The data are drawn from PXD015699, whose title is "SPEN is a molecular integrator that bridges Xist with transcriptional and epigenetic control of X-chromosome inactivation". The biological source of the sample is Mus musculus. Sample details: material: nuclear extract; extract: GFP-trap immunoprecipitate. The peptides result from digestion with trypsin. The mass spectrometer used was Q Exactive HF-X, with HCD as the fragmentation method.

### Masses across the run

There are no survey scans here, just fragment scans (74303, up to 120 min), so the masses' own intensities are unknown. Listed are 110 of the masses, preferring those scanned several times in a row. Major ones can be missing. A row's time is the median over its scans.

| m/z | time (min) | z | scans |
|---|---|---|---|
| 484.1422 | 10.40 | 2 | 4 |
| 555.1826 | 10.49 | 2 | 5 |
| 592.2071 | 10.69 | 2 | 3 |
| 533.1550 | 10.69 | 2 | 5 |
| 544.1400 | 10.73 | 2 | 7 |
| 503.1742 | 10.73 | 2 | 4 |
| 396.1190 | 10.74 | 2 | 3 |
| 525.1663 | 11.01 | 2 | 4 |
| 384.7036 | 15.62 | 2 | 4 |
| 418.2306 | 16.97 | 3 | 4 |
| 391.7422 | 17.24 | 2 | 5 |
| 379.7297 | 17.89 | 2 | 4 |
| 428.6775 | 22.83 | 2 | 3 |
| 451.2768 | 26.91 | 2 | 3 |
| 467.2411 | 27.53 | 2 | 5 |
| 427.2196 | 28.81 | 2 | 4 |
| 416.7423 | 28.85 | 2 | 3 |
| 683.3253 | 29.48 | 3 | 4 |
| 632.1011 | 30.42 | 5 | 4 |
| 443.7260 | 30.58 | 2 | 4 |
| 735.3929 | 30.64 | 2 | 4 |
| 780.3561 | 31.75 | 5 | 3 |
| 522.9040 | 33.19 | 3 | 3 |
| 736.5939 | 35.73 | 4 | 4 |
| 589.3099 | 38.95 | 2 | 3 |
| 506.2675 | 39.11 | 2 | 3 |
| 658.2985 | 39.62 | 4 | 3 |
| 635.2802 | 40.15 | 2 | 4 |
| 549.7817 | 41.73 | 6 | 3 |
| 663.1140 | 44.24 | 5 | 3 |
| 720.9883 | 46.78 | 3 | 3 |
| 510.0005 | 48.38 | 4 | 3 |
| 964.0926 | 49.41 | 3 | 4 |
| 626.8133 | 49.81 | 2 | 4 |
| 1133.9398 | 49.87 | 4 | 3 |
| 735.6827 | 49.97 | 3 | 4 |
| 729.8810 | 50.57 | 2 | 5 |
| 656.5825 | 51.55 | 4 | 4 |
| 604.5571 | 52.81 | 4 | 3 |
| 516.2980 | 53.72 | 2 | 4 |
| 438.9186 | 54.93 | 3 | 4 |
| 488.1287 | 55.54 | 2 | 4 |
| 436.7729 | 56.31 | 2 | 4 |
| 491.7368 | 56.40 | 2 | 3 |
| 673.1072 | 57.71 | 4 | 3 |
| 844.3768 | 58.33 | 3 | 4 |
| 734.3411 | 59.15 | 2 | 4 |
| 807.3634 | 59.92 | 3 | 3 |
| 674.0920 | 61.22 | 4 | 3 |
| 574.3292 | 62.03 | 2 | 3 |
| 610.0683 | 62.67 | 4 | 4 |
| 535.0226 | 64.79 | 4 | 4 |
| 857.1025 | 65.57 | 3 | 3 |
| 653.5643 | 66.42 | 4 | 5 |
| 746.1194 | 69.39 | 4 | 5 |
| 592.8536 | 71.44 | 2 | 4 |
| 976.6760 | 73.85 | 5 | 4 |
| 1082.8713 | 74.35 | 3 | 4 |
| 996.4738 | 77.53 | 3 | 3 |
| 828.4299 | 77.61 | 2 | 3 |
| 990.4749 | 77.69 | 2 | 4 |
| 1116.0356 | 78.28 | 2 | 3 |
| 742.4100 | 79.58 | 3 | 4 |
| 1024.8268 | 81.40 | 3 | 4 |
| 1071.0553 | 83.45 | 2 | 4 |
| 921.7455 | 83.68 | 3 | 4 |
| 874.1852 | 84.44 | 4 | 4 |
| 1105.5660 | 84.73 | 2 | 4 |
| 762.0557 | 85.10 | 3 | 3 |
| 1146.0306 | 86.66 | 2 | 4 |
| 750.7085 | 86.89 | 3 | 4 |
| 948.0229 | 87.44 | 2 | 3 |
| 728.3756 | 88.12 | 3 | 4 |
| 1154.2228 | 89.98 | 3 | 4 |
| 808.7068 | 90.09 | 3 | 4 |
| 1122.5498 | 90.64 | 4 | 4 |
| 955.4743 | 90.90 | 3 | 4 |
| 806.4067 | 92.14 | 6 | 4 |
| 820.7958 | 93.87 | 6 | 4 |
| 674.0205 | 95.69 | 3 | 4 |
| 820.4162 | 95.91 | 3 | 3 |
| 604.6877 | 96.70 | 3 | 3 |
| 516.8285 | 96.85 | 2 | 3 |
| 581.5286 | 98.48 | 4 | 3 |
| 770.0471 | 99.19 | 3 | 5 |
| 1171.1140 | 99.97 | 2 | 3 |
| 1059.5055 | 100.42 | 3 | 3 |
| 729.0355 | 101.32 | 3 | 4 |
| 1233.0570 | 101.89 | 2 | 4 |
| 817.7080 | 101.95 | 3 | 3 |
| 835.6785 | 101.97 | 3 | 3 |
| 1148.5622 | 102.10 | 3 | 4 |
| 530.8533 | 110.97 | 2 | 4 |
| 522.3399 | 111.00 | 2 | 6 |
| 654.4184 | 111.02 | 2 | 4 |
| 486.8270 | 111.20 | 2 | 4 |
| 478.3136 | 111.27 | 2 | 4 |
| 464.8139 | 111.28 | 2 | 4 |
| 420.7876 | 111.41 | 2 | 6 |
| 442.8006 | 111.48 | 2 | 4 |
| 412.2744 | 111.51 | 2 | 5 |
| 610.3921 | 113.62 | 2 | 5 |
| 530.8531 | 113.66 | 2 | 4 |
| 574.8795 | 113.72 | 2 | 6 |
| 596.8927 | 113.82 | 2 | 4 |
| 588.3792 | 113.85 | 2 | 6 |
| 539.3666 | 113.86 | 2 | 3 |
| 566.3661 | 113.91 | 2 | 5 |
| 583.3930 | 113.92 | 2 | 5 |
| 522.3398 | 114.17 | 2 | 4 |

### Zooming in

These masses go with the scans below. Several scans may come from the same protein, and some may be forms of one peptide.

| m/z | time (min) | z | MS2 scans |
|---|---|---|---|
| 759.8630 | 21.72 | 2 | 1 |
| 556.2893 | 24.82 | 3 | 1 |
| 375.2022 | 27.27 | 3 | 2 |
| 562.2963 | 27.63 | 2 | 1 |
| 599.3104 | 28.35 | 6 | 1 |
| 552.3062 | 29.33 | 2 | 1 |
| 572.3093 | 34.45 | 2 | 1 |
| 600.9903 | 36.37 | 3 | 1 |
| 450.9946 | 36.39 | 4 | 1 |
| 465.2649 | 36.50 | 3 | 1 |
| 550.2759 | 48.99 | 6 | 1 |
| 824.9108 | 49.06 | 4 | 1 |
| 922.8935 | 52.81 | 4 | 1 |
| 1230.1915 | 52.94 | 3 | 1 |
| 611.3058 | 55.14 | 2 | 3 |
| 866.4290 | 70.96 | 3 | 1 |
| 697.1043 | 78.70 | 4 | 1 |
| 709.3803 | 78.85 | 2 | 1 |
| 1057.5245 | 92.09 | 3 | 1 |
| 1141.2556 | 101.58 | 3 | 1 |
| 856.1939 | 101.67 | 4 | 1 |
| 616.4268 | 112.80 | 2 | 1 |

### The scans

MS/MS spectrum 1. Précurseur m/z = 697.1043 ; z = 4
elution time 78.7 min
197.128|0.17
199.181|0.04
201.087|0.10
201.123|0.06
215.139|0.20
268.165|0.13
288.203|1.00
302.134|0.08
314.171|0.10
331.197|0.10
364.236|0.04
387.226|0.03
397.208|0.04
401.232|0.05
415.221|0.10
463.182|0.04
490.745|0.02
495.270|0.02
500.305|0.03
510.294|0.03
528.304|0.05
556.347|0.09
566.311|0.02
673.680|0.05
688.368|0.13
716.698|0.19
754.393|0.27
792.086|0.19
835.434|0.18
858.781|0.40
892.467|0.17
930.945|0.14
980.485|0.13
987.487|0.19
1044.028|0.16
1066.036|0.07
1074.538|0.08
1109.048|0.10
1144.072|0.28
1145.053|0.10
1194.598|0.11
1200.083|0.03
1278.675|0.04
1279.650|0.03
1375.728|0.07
Possible peptides: {"ILHMAEGIDIGEMPSYDLMLPKPSK": "90%"}
Assigned peaks: a2+ (199.181), y3-NH3+ (314.171), y3+ (331.197), b3+ (364.236), b9++ (490.745), b4+ (495.270), y5+ (556.347), b5+ (566.311), y12++ (688.368), b9+ (980.485), y11+ (1278.675), y12+ (1375.728)

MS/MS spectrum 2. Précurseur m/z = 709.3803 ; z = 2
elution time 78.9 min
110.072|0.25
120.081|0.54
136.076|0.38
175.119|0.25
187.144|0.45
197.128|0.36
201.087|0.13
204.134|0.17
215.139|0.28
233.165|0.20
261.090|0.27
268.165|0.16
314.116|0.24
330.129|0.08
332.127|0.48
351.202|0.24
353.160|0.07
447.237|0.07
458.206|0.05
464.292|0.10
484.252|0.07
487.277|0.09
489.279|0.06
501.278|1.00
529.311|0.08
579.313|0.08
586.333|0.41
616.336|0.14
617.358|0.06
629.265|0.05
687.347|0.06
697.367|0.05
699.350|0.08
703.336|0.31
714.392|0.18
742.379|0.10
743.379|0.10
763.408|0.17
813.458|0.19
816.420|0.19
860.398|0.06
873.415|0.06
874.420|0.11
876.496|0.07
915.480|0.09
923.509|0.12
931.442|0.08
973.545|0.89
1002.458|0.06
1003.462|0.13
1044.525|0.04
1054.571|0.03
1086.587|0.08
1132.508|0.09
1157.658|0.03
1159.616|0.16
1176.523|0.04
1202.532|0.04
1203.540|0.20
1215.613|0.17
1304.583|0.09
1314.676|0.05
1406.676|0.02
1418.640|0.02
Possible peptides: {"EMALPLFSPSAVR": "99%"}
Assigned peaks: imm. F (120.081), y1+ (175.119), b2+ (261.090), b3-H2O+ (314.116), b3+ (332.127), y9++ (487.277), y5+ (529.311), y6+ (616.336), y7+ (763.408), y8+ (876.496), y9+ (973.545), y11+ (1157.658)
Apparently also in the isolation window: ITAEEMYDIFGK/2 at m/z 708.84, with y2+ (204.134), b2+ (215.139), y3+ (351.202), y5+ (579.313), y6+ (742.379), y7+ (873.415), y8+ (1002.458), y10+ (1202.532)

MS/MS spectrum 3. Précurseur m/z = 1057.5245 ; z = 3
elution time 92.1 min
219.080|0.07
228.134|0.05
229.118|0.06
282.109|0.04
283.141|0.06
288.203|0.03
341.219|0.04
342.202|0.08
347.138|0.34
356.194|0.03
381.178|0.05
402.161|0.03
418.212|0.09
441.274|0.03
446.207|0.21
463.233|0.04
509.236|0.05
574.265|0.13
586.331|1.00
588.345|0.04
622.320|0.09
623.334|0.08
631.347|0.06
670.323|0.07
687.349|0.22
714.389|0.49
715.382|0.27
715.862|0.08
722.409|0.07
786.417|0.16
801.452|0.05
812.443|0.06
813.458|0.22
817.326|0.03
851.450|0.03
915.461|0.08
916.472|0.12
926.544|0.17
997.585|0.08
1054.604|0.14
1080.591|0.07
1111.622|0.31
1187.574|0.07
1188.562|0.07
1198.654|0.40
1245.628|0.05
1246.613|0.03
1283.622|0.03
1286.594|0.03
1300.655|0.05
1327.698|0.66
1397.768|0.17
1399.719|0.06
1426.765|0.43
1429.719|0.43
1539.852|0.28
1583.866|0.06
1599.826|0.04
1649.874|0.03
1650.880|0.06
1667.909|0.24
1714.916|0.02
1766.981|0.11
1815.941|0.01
Possible peptides: {"EVLVEEITSQEDAQGLPSSELDAVENQLK": "90%"}
Assigned peaks: b2+ (229.118), b3+ (342.202), b4+ (441.274), y5+ (631.347), y7+ (801.452), b7+ (812.443), y8+ (916.472), y11+ (1245.628), y13+ (1429.719), y15+ (1599.826)

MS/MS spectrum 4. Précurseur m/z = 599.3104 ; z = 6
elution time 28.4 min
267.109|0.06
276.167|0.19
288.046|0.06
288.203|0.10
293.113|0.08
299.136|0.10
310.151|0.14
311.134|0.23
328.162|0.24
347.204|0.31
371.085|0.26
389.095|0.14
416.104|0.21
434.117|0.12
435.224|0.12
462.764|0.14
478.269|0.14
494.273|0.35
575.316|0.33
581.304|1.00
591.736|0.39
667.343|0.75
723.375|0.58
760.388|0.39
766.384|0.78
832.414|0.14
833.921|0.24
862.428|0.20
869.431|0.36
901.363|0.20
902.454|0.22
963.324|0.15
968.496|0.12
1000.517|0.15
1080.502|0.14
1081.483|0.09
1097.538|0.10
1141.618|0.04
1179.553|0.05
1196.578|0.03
Possible peptides: {"QAQPSSKPASDVVQPAPVHTQGQVNDENRRPPR": "90%"}
Assigned peaks: b3-H2O+ (310.151), b3-NH3+ (311.134), b3+ (328.162), y7++ (462.764), y17+++ (667.343), y19+++ (723.375), y14++ (833.921), y15++ (902.454), y17++ (1000.517), b11-NH3+ (1080.502), b11+ (1097.538), b12-NH3+ (1179.553), b12+ (1196.578)

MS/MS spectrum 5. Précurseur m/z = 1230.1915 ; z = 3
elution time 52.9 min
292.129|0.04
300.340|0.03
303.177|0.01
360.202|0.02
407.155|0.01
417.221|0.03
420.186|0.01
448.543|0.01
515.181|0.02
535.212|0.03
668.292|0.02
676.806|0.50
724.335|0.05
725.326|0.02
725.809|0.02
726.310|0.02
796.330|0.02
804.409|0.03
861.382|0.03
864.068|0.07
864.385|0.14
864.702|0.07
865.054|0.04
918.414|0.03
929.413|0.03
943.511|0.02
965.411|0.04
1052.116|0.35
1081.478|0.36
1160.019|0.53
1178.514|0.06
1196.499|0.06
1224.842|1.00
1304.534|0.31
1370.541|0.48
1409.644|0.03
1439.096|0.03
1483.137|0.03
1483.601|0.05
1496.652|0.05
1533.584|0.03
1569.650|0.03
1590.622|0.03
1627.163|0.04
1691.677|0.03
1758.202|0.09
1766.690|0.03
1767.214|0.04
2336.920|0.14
Possible peptides: {"GAYQDFNGMDRDYGPGSYGGLDRDYGHGSYGGQR": "99%"}
Assigned peaks: b3+ (292.129), y2+ (303.177), y3+ (360.202), internal YQD (407.155), y4+ (417.221), b4+ (420.186), b5+ (535.212), y12-NH3++ (668.292), y12++ (676.806), y7+ (724.335), y13-H2O++ (725.326), y13-NH3++ (725.809), y13-NH3++ 13C (726.310), b7+ (796.330), y8+ (861.382), y9+ (918.414), y17++ (929.413), y10+ (1081.478), y22++ (1160.019), y11-H2O+ (1178.514), y11+ (1196.499), b24++ (1304.534), b12+ (1370.541), b27++ (1483.137), b13+ (1533.584), b14+ (1590.622), b22+ (2336.920)

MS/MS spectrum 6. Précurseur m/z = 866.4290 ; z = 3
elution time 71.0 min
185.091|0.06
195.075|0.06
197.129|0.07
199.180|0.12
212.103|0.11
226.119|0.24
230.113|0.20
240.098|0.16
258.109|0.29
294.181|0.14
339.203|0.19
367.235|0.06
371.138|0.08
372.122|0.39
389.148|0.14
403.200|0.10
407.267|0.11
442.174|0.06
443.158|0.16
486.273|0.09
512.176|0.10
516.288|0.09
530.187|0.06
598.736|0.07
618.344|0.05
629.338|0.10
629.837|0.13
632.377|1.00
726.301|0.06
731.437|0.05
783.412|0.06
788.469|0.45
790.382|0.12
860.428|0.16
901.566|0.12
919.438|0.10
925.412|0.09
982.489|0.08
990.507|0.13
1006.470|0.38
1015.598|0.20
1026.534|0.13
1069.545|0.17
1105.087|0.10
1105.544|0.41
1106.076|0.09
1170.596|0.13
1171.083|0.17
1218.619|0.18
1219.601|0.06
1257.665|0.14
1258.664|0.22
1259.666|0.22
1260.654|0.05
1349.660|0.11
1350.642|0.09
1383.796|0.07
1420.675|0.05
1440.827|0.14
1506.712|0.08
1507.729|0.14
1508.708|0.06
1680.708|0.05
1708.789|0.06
Possible peptides: {"QEMASAGESHEGPGTLNIGVPQLFK": "99%"}
Assigned peaks: internal VP (197.129), internal GPG (212.103), internal PQ (226.119), a2+ (230.113), b2-H2O+ (240.098), b2+ (258.109), y2+ (294.181), internal PQL (339.203), internal IGVP (367.235), b3-H2O+ (371.138), b3-NH3+ (372.122), b3+ (389.148), y3+ (407.267), b4-H2O+ (442.174), b4-NH3+ (443.158), internal PQLF (486.273), b5-NH3+ (530.187), b12-H2O++ (598.736), y5+ (632.377), b15-H2O++ (726.301), y6+ (731.437), y7+ (788.469), precursor-H2O+++ (860.428), y8+ (901.566), b19-NH3++ (925.412), y19++ (990.507), y9+ (1015.598), y21++ (1069.545), y22++ (1105.087), y23++ (1170.596), y13+ (1383.796), y14+ (1440.827)

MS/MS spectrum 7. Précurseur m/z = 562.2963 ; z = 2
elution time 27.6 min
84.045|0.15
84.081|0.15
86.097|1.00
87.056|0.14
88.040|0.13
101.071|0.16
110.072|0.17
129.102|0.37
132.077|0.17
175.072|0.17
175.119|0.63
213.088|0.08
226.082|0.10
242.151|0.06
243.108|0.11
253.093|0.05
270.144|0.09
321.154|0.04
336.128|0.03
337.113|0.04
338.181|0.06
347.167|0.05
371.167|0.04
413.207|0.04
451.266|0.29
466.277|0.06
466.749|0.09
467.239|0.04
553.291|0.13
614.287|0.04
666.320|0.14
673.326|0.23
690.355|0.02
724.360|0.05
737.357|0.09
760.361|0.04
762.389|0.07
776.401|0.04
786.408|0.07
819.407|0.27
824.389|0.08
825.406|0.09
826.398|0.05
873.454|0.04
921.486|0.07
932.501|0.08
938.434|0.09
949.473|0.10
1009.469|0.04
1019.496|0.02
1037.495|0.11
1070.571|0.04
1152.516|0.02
Possible peptides: {"SSLGGRDLYR": "90%"}
Assigned peaks: imm. L/I (86.097), imm. D (88.040), b2+ (175.072), y1+ (175.119), b3-H2O+ (270.144), y2-NH3+ (321.154), y2+ (338.181), y3+ (451.266), y8-NH3++ (466.749), precursor-H2O++ (553.291), b7+ (673.326), y6-NH3+ (762.389), b8+ (786.408), y7-NH3+ (819.407), y8-NH3+ (932.501), b9+ (949.473)

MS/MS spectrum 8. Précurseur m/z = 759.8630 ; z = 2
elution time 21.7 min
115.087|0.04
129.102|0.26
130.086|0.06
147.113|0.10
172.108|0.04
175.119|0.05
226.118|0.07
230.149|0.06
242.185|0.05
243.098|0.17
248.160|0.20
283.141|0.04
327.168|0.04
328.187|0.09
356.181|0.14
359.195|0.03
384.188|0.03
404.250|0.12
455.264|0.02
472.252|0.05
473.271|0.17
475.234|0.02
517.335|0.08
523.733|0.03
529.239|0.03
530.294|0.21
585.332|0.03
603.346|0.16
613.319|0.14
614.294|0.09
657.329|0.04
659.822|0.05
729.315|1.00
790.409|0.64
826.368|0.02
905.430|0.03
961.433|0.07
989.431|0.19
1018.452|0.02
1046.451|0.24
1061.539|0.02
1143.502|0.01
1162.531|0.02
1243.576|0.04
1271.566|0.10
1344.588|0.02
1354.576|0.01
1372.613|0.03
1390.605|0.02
Possible peptides: {"AERQEDPYGPQTK": "99%"}
Assigned peaks: y1-H2O+ (129.102), y1-NH3+ (130.086), y1+ (147.113), internal PQ (226.118), y2-H2O+ (230.149), y2+ (248.160), internal GPQ (283.141), internal PQT (327.168), y3-NH3+ (359.195), internal GPQT (384.188), y4-H2O+ (455.264), y4+ (473.271), b9++ (523.733), internal RQED (529.239), y5+ (530.294), b5+ (614.294), y11++ (659.822), b6+ (729.315), y7+ (790.409), b7+ (826.368), y8+ (905.430), a8+ (961.433), b8+ (989.431), a9+ (1018.452), b9+ (1046.451), b10+ (1143.502), y10+ (1162.531), a11+ (1243.576), b11+ (1271.566), b12+ (1372.613)

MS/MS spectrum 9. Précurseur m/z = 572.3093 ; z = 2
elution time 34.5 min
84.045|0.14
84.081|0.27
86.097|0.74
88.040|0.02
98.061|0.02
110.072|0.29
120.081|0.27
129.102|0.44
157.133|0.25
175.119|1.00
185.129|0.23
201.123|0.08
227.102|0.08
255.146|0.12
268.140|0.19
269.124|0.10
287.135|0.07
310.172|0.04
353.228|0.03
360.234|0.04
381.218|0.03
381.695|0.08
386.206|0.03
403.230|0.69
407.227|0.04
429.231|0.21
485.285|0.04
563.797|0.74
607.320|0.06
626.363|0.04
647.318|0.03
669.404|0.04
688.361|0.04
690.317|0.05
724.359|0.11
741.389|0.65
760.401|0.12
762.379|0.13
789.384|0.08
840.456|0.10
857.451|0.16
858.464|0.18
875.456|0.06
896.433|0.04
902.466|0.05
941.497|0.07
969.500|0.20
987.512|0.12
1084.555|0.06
Possible peptides: {"REGLGLDVER": "99%"}
Assigned peaks: imm. E-H2O (84.045), imm. L/I (86.097), imm. D (88.040), y1+ (175.119), b2-H2O+ (268.140), b2-NH3+ (269.124), y2-NH3+ (287.135), y3-NH3+ (386.206), y3+ (403.230), precursor-NH3++ (563.797), b6+ (626.363), y6+ (688.361), b7-NH3+ (724.359), b7+ (741.389), b8+ (840.456), y8+ (858.464), b9+ (969.500), y9+ (987.512)

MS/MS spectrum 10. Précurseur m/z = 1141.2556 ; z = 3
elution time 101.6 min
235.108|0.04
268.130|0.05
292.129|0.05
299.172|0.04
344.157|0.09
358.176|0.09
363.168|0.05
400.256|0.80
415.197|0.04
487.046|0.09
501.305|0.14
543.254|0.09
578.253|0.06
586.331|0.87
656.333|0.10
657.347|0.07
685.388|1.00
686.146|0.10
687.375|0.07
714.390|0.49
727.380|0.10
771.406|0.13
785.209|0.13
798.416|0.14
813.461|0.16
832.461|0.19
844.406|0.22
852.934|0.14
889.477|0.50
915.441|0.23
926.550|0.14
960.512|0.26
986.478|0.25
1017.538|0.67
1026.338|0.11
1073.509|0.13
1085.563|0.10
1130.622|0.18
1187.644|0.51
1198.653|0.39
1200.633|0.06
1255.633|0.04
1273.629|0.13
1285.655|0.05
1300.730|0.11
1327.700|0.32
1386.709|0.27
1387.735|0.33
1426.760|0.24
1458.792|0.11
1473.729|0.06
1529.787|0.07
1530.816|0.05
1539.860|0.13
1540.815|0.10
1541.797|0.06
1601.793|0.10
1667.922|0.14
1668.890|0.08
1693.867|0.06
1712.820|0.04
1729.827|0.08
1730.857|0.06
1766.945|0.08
Possible peptides: {"GMPPYGQLAASSLLSQQYAASLGLGAGFPSTPVGK": "99%"}
Assigned peaks: internal YA (235.108), internal QY (292.129), internal GQL (299.172), internal SQQ (344.157), internal PPY (358.176), internal QYA (363.168), y4+ (400.256), internal PPYG (415.197), y5+ (501.305), internal PPYGQ (543.254), y7+ (685.388), y8+ (832.461), b8+ (844.406), y9+ (889.477), b9+ (915.441), y10+ (960.512), b10+ (986.478), y11+ (1017.538), b11+ (1073.509), y12+ (1130.622), y13+ (1187.644), b13+ (1273.629), y14+ (1300.730), b14+ (1386.709), y16+ (1458.792), b15+ (1473.729), b16+ (1601.793), b17-NH3+ (1712.820)

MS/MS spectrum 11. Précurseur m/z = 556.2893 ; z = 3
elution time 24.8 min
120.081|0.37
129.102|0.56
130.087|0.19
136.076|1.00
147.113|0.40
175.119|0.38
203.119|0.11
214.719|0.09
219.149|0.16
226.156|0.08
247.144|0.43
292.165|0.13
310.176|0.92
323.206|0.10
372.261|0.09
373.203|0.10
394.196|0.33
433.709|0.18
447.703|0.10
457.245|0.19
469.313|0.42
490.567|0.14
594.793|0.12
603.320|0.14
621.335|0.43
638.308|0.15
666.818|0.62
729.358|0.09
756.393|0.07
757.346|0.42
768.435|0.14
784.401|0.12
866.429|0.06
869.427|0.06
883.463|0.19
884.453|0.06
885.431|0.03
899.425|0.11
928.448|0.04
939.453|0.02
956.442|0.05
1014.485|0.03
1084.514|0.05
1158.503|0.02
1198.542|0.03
Possible peptides: {"RYLSTYDGQNPPKK": "99%"}
Assigned peaks: y1-H2O+ (129.102), y1-NH3+ (130.087), imm. Y (136.076), y1+ (147.113), internal PPK (323.206), y3+ (372.261), y4+ (469.313), b5-H2O+ (603.320), b5+ (621.335), y7+ (768.435), b6+ (784.401), y8-NH3+ (866.429), y8+ (883.463), b7+ (899.425), a8+ (928.448), b8+ (956.442), b9+ (1084.514), b10+ (1198.542)

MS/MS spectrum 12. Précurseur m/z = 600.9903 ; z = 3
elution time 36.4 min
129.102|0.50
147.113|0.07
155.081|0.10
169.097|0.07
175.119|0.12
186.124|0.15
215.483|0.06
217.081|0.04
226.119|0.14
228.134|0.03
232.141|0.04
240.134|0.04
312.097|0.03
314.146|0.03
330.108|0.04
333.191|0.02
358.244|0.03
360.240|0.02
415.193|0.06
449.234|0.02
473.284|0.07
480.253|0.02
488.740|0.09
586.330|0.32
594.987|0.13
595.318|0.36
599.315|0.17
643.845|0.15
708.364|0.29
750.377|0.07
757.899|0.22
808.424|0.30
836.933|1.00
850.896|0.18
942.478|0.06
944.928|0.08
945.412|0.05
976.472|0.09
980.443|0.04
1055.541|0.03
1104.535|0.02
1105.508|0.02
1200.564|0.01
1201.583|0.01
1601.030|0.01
Possible peptides: {"KGTVEDVISRNEIQGR": "99%"}
Assigned peaks: b2-NH3+ (169.097), y1+ (175.119), b2+ (186.124), y2+ (232.141), y4+ (473.284), y8++ (480.253), y10++ (586.330), precursor-H2O+++ (594.987), precursor-NH3+++ (595.318), y11++ (643.845), y12++ (708.364), y13++ (757.899), y14++ (808.424), y15++ (836.933), y8-NH3+ (942.478)

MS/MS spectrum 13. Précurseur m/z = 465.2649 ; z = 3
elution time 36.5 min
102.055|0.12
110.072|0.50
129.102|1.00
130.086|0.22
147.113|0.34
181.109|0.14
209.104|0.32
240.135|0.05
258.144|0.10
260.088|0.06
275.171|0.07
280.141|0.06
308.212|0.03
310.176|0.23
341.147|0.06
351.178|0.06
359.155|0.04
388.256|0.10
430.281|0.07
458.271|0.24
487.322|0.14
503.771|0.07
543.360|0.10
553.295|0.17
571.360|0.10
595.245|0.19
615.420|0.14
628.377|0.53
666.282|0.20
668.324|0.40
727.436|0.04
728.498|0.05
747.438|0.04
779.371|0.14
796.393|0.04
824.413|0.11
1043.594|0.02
Possible peptides: {"HAAADEALKVLQK": "99%"}
Assigned peaks: imm. E (102.055), imm. H (110.072), y1-H2O+ (129.102), y1-NH3+ (130.086), y1+ (147.113), a2+ (181.109), b2+ (209.104), y2-NH3+ (258.144), y2+ (275.171), b3+ (280.141), y5++ (308.212), b4+ (351.178), y3+ (388.256), y4+ (487.322), b10++ (503.771), b6+ (595.245), y5+ (615.420), b7+ (666.282), y6+ (728.498), b8+ (779.371), y9+ (1043.594)

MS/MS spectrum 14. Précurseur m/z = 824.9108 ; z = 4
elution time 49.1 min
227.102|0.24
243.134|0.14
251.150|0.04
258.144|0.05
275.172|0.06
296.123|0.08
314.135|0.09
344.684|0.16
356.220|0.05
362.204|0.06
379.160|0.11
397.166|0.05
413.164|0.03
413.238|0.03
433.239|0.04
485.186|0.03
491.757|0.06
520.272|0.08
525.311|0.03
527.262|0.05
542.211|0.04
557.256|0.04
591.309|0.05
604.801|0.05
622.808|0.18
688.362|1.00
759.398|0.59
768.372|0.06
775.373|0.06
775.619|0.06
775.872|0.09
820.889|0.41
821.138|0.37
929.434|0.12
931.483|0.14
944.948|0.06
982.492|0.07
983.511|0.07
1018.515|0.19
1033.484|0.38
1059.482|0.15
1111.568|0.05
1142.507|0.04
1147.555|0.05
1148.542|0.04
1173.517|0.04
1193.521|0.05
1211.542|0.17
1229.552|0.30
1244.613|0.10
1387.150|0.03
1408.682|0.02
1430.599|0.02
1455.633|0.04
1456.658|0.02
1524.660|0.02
Possible peptides: {"FRTFEEKDIELHLESSSHQETLDHIQK": "60%"}
Assigned peaks: y2-NH3+ (258.144), y2+ (275.172), y4+ (525.311), b8++ (527.262), y16++ (944.948), y8+ (983.511), y9+ (1111.568), b19-H2O++ (1148.542)

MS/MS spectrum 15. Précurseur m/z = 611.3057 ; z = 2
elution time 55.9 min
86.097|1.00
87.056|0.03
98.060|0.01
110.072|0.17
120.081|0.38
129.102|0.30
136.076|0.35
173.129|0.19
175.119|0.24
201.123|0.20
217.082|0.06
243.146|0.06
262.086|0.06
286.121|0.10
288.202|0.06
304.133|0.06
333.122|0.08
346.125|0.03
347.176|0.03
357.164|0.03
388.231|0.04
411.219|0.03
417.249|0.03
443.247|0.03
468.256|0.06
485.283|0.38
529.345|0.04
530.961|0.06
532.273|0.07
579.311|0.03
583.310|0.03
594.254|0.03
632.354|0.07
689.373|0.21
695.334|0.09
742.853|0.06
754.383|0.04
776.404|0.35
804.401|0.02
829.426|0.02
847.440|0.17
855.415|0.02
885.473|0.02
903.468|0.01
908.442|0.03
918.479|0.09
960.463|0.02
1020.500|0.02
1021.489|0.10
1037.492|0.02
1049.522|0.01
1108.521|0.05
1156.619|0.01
Possible peptides: unidentified

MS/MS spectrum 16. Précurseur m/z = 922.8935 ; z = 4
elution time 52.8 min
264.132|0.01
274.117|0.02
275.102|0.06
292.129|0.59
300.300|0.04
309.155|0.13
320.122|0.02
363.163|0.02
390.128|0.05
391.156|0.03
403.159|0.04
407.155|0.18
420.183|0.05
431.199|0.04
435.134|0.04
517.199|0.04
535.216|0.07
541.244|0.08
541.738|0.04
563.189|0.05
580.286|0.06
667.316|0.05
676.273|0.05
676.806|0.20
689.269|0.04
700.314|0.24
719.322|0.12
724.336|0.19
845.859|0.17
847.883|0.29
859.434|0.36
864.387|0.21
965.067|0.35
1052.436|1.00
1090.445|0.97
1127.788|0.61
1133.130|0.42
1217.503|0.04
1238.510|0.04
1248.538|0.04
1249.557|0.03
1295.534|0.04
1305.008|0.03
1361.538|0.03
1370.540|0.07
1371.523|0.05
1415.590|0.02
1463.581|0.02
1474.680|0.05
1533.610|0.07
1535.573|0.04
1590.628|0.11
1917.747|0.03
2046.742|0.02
The same neutral mass as scan 5, at another charge and at about the same time. Shared peaks include that scan's b3+, b4+, b5+, b12+, b13+, b14+, y7+ and y12++.
Possible peptides: {"GAYQDFNGMDRDYGPGSYGGLDRDYGHGSYGGQR": "90%"}
Assigned peaks: a3+ (264.132), b3-H2O+ (274.117), b3+ (292.129), internal AYQ (363.163), b4-NH3+ (403.159), internal YQD (407.155), b4+ (420.183), y8++ (431.199), b5-H2O+ (517.199), b5+ (535.216), y10++ (541.244), y5+ (580.286), y6+ (667.316), y12++ (676.806), y20+++ (700.314), y21+++ (719.322), y7+ (724.336), y16++ (847.883), b24-H2O++ (1295.534), b12+ (1370.540), b13+ (1533.610), b14+ (1590.628)

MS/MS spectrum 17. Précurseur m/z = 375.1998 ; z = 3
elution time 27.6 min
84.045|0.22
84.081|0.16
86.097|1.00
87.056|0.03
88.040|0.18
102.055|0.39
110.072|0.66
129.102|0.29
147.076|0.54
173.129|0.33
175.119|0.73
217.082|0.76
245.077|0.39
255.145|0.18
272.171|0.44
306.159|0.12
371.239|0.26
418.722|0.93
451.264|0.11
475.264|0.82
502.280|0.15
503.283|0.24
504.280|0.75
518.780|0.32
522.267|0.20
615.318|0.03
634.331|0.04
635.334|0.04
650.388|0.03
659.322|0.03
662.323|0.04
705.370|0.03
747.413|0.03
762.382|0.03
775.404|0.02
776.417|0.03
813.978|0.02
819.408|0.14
Possible peptides: {"SSLGGRDLYR": "99%"}
Assigned peaks: imm. L/I (86.097), imm. D (88.040), a2+ (147.076), y1+ (175.119), y7++ (418.722), y3+ (451.264), y8++ (475.264), y9++ (518.780), y5-NH3+ (705.370), y6-NH3+ (762.382), y7-NH3+ (819.408)

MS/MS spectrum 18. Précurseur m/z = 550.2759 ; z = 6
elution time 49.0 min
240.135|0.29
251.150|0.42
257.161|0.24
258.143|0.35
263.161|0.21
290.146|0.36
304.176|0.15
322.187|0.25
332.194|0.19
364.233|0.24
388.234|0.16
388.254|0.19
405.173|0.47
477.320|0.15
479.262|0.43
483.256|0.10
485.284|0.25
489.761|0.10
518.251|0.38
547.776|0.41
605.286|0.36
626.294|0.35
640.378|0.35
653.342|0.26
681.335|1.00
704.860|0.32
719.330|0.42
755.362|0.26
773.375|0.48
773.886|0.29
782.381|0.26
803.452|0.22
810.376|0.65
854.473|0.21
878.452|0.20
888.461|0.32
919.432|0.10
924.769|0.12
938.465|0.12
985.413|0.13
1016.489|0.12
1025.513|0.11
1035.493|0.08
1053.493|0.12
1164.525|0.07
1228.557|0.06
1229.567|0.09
Possible peptides: {"FRTFEEKDIELHLESSSHQETLDHIQK": "90%"}
Assigned peaks: internal LH (251.150), y2-H2O+ (257.161), y2-NH3+ (258.143), y4++ (263.161), b2+ (304.176), internal LHL (364.233), y3+ (388.254), internal LDHI (479.262), y8-H2O++ (483.256), b8-H2O++ (518.251), y9-NH3++ (547.776), a5+ (653.342), b5+ (681.335), b11++ (704.860), y13++ (755.362), b12++ (773.375), a6+ (782.381), b6+ (810.376), y7+ (854.473), b23+++ (924.769), b7+ (938.465), b17-NH3++ (1016.489), b8-H2O+ (1035.493), b8+ (1053.493)

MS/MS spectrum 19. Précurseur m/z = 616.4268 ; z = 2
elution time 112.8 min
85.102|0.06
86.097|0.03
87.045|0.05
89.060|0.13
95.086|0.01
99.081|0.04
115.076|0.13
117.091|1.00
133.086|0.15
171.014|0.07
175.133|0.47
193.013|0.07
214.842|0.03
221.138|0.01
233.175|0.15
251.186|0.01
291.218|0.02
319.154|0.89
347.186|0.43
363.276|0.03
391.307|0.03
Possible peptides: unidentified

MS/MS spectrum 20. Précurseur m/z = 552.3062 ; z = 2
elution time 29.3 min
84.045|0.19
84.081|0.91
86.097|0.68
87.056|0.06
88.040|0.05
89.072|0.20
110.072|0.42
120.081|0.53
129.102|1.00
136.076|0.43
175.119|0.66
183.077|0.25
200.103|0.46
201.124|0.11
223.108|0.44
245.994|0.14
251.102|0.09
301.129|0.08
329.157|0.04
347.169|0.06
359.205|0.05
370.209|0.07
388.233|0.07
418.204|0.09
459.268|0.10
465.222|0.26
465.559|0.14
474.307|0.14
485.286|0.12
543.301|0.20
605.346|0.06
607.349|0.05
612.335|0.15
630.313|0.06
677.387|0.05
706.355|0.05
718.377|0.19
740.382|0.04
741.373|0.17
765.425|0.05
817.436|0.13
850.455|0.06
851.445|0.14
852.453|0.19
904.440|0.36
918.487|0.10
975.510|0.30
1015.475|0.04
Possible peptides: {"KGTVEDVISR": "99%"}
Assigned peaks: imm. E-H2O (84.045), imm. K-NH3 (84.081), imm. L/I (86.097), imm. D (88.040), y1+ (175.119), y4+ (474.307), precursor-H2O++ (543.301), b6+ (630.313), y6+ (718.377), y7+ (817.436), y8+ (918.487), y9+ (975.510)

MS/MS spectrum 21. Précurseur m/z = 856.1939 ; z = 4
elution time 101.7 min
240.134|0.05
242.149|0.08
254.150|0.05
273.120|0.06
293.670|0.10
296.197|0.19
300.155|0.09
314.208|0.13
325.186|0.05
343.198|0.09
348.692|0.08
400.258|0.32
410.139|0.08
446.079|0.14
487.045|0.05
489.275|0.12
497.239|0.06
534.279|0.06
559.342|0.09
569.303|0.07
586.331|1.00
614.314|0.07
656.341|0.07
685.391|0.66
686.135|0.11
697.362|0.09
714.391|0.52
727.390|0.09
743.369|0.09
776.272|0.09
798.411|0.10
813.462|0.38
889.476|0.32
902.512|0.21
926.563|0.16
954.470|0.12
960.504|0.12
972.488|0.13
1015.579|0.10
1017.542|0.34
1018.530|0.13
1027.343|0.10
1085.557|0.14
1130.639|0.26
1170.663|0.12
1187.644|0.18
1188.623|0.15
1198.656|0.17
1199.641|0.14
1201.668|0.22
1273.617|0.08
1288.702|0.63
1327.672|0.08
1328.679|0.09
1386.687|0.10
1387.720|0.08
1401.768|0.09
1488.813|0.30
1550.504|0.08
Same neutral mass as scan 10, at another charge and at about the same time. The peaks in common include scan 10's b14+, y4+, y7+, y9+, y10+, y11+, y12+ and y13+.
Possible peptides: {"GMPPYGQLAASSLLSQQYAASLGLGAGFPSTPVGK": "90%"}
Assigned peaks: y5-H2O++ (242.149), internal PVG (254.150), internal SLL-H2O (296.197), internal SLL (314.208), y7++ (343.198), y4+ (400.258), internal PPYGQL (656.341), y7+ (685.391), y9+ (889.476), y10+ (960.504), y11+ (1017.542), y21++ (1018.530), y12+ (1130.639), y13+ (1187.644), b13+ (1273.617), b14+ (1386.687)

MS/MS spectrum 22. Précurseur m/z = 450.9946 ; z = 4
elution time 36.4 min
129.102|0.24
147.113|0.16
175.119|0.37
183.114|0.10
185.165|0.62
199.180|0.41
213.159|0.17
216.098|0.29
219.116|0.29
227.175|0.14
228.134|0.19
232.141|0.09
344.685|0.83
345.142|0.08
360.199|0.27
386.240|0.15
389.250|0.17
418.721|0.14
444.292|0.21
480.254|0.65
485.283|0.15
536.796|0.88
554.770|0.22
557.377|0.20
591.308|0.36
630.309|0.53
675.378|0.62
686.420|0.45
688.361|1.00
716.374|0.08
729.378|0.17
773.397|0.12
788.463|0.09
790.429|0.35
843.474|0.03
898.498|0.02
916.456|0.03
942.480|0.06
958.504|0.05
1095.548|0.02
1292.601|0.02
Same neutral mass as scan 12, at another charge and at about the same time. The peaks in common include that scan's y1+, y2+ and y8++.
Possible peptides: {"KGTVEDVISRNEIQGR": "99%"}
Assigned peaks: y1+ (175.119), y2+ (232.141), y3+ (360.199), b4+ (386.240), y8++ (480.254), y9++ (536.796), b6+ (630.309), y6+ (716.374), b7+ (729.378), y8-NH3+ (942.480)

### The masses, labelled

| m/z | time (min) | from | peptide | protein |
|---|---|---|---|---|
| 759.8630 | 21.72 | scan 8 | AERQEDPYGPQTK | Nkrf |
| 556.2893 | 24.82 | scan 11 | RYLSTYDGQNPPKK | Nkrf |
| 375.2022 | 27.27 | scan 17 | SSLGGRDLYR | Znf326 |
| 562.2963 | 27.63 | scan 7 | SSLGGRDLYR | Znf326 |
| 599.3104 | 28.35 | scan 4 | QAQPSSKPASDVVQPAPVHTQGQVNDENRRPPR | Lsm14b |
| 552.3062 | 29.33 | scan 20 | KGTVEDVISR | Nkrf |
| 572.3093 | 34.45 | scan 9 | REGLGLDVER | Nkrf |
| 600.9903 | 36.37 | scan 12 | KGTVEDVISRNEIQGR | Nkrf |
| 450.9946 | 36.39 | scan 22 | KGTVEDVISRNEIQGR | Nkrf |
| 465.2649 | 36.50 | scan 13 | HAAADEALKVLQK | Nkrf |
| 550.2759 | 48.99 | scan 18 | FRTFEEKDIELHLESSSHQETLDHIQK | Znf326 |
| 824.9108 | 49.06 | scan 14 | FRTFEEKDIELHLESSSHQETLDHIQK (uncertain) | Znf326, if the peptide is right |
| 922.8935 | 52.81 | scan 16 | GAYQDFNGMDRDYGPGSYGGLDRDYGHGSYGGQR | Znf326 |
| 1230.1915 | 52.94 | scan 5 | GAYQDFNGMDRDYGPGSYGGLDRDYGHGSYGGQR | Znf326 |
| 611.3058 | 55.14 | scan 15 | unassigned | - |
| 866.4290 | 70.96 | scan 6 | QEMASAGESHEGPGTLNIGVPQLFK | Znf24 |
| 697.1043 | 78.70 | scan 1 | ILHMAEGIDIGEMPSYDLMLPKPSK | Nkrf |
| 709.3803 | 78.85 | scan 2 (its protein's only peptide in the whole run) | EMALPLFSPSAVR | Taf3 (rests on one peptide) |
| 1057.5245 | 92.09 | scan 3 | EVLVEEITSQEDAQGLPSSELDAVENQLK | Znf24 |
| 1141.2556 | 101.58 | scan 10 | GMPPYGQLAASSLLSQQYAASLGLGAGFPSTPVGK | Lsm14b |
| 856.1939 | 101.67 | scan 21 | GMPPYGQLAASSLLSQQYAASLGLGAGFPSTPVGK | Lsm14b |
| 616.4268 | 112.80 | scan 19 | unassigned | - |

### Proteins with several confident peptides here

- Scans 1, 8, 9, 11, 12, 13, 20 and 22: 7 peptides of NF-kappa-B-repressing factor (Nkrf, Q8BY02). These scans cover residues 4-28, 32-45, 69-81, 399-411, 524-539 and 588-597 of its 690 residues.
- Scans 3 and 6: 2 peptides of Zinc finger protein 24 (Znf24, Q91VN1). These scans cover residues 149-177 and 204-228 of its 368 residues.
- Scans 4, 10 and 21: 2 peptides of Protein LSM14 homolog B (Lsm14b, Q8CGC4). These scans cover residues 119-153 and 189-221 of its 385 residues.
- Scans 5, 7, 16, 17 and 18: 3 peptides of DBIRD complex subunit ZNF326 (Znf326, O88291). These scans cover residues 14-47, 81-90 and 319-345 of its 580 residues. Scan 14 may belong here too.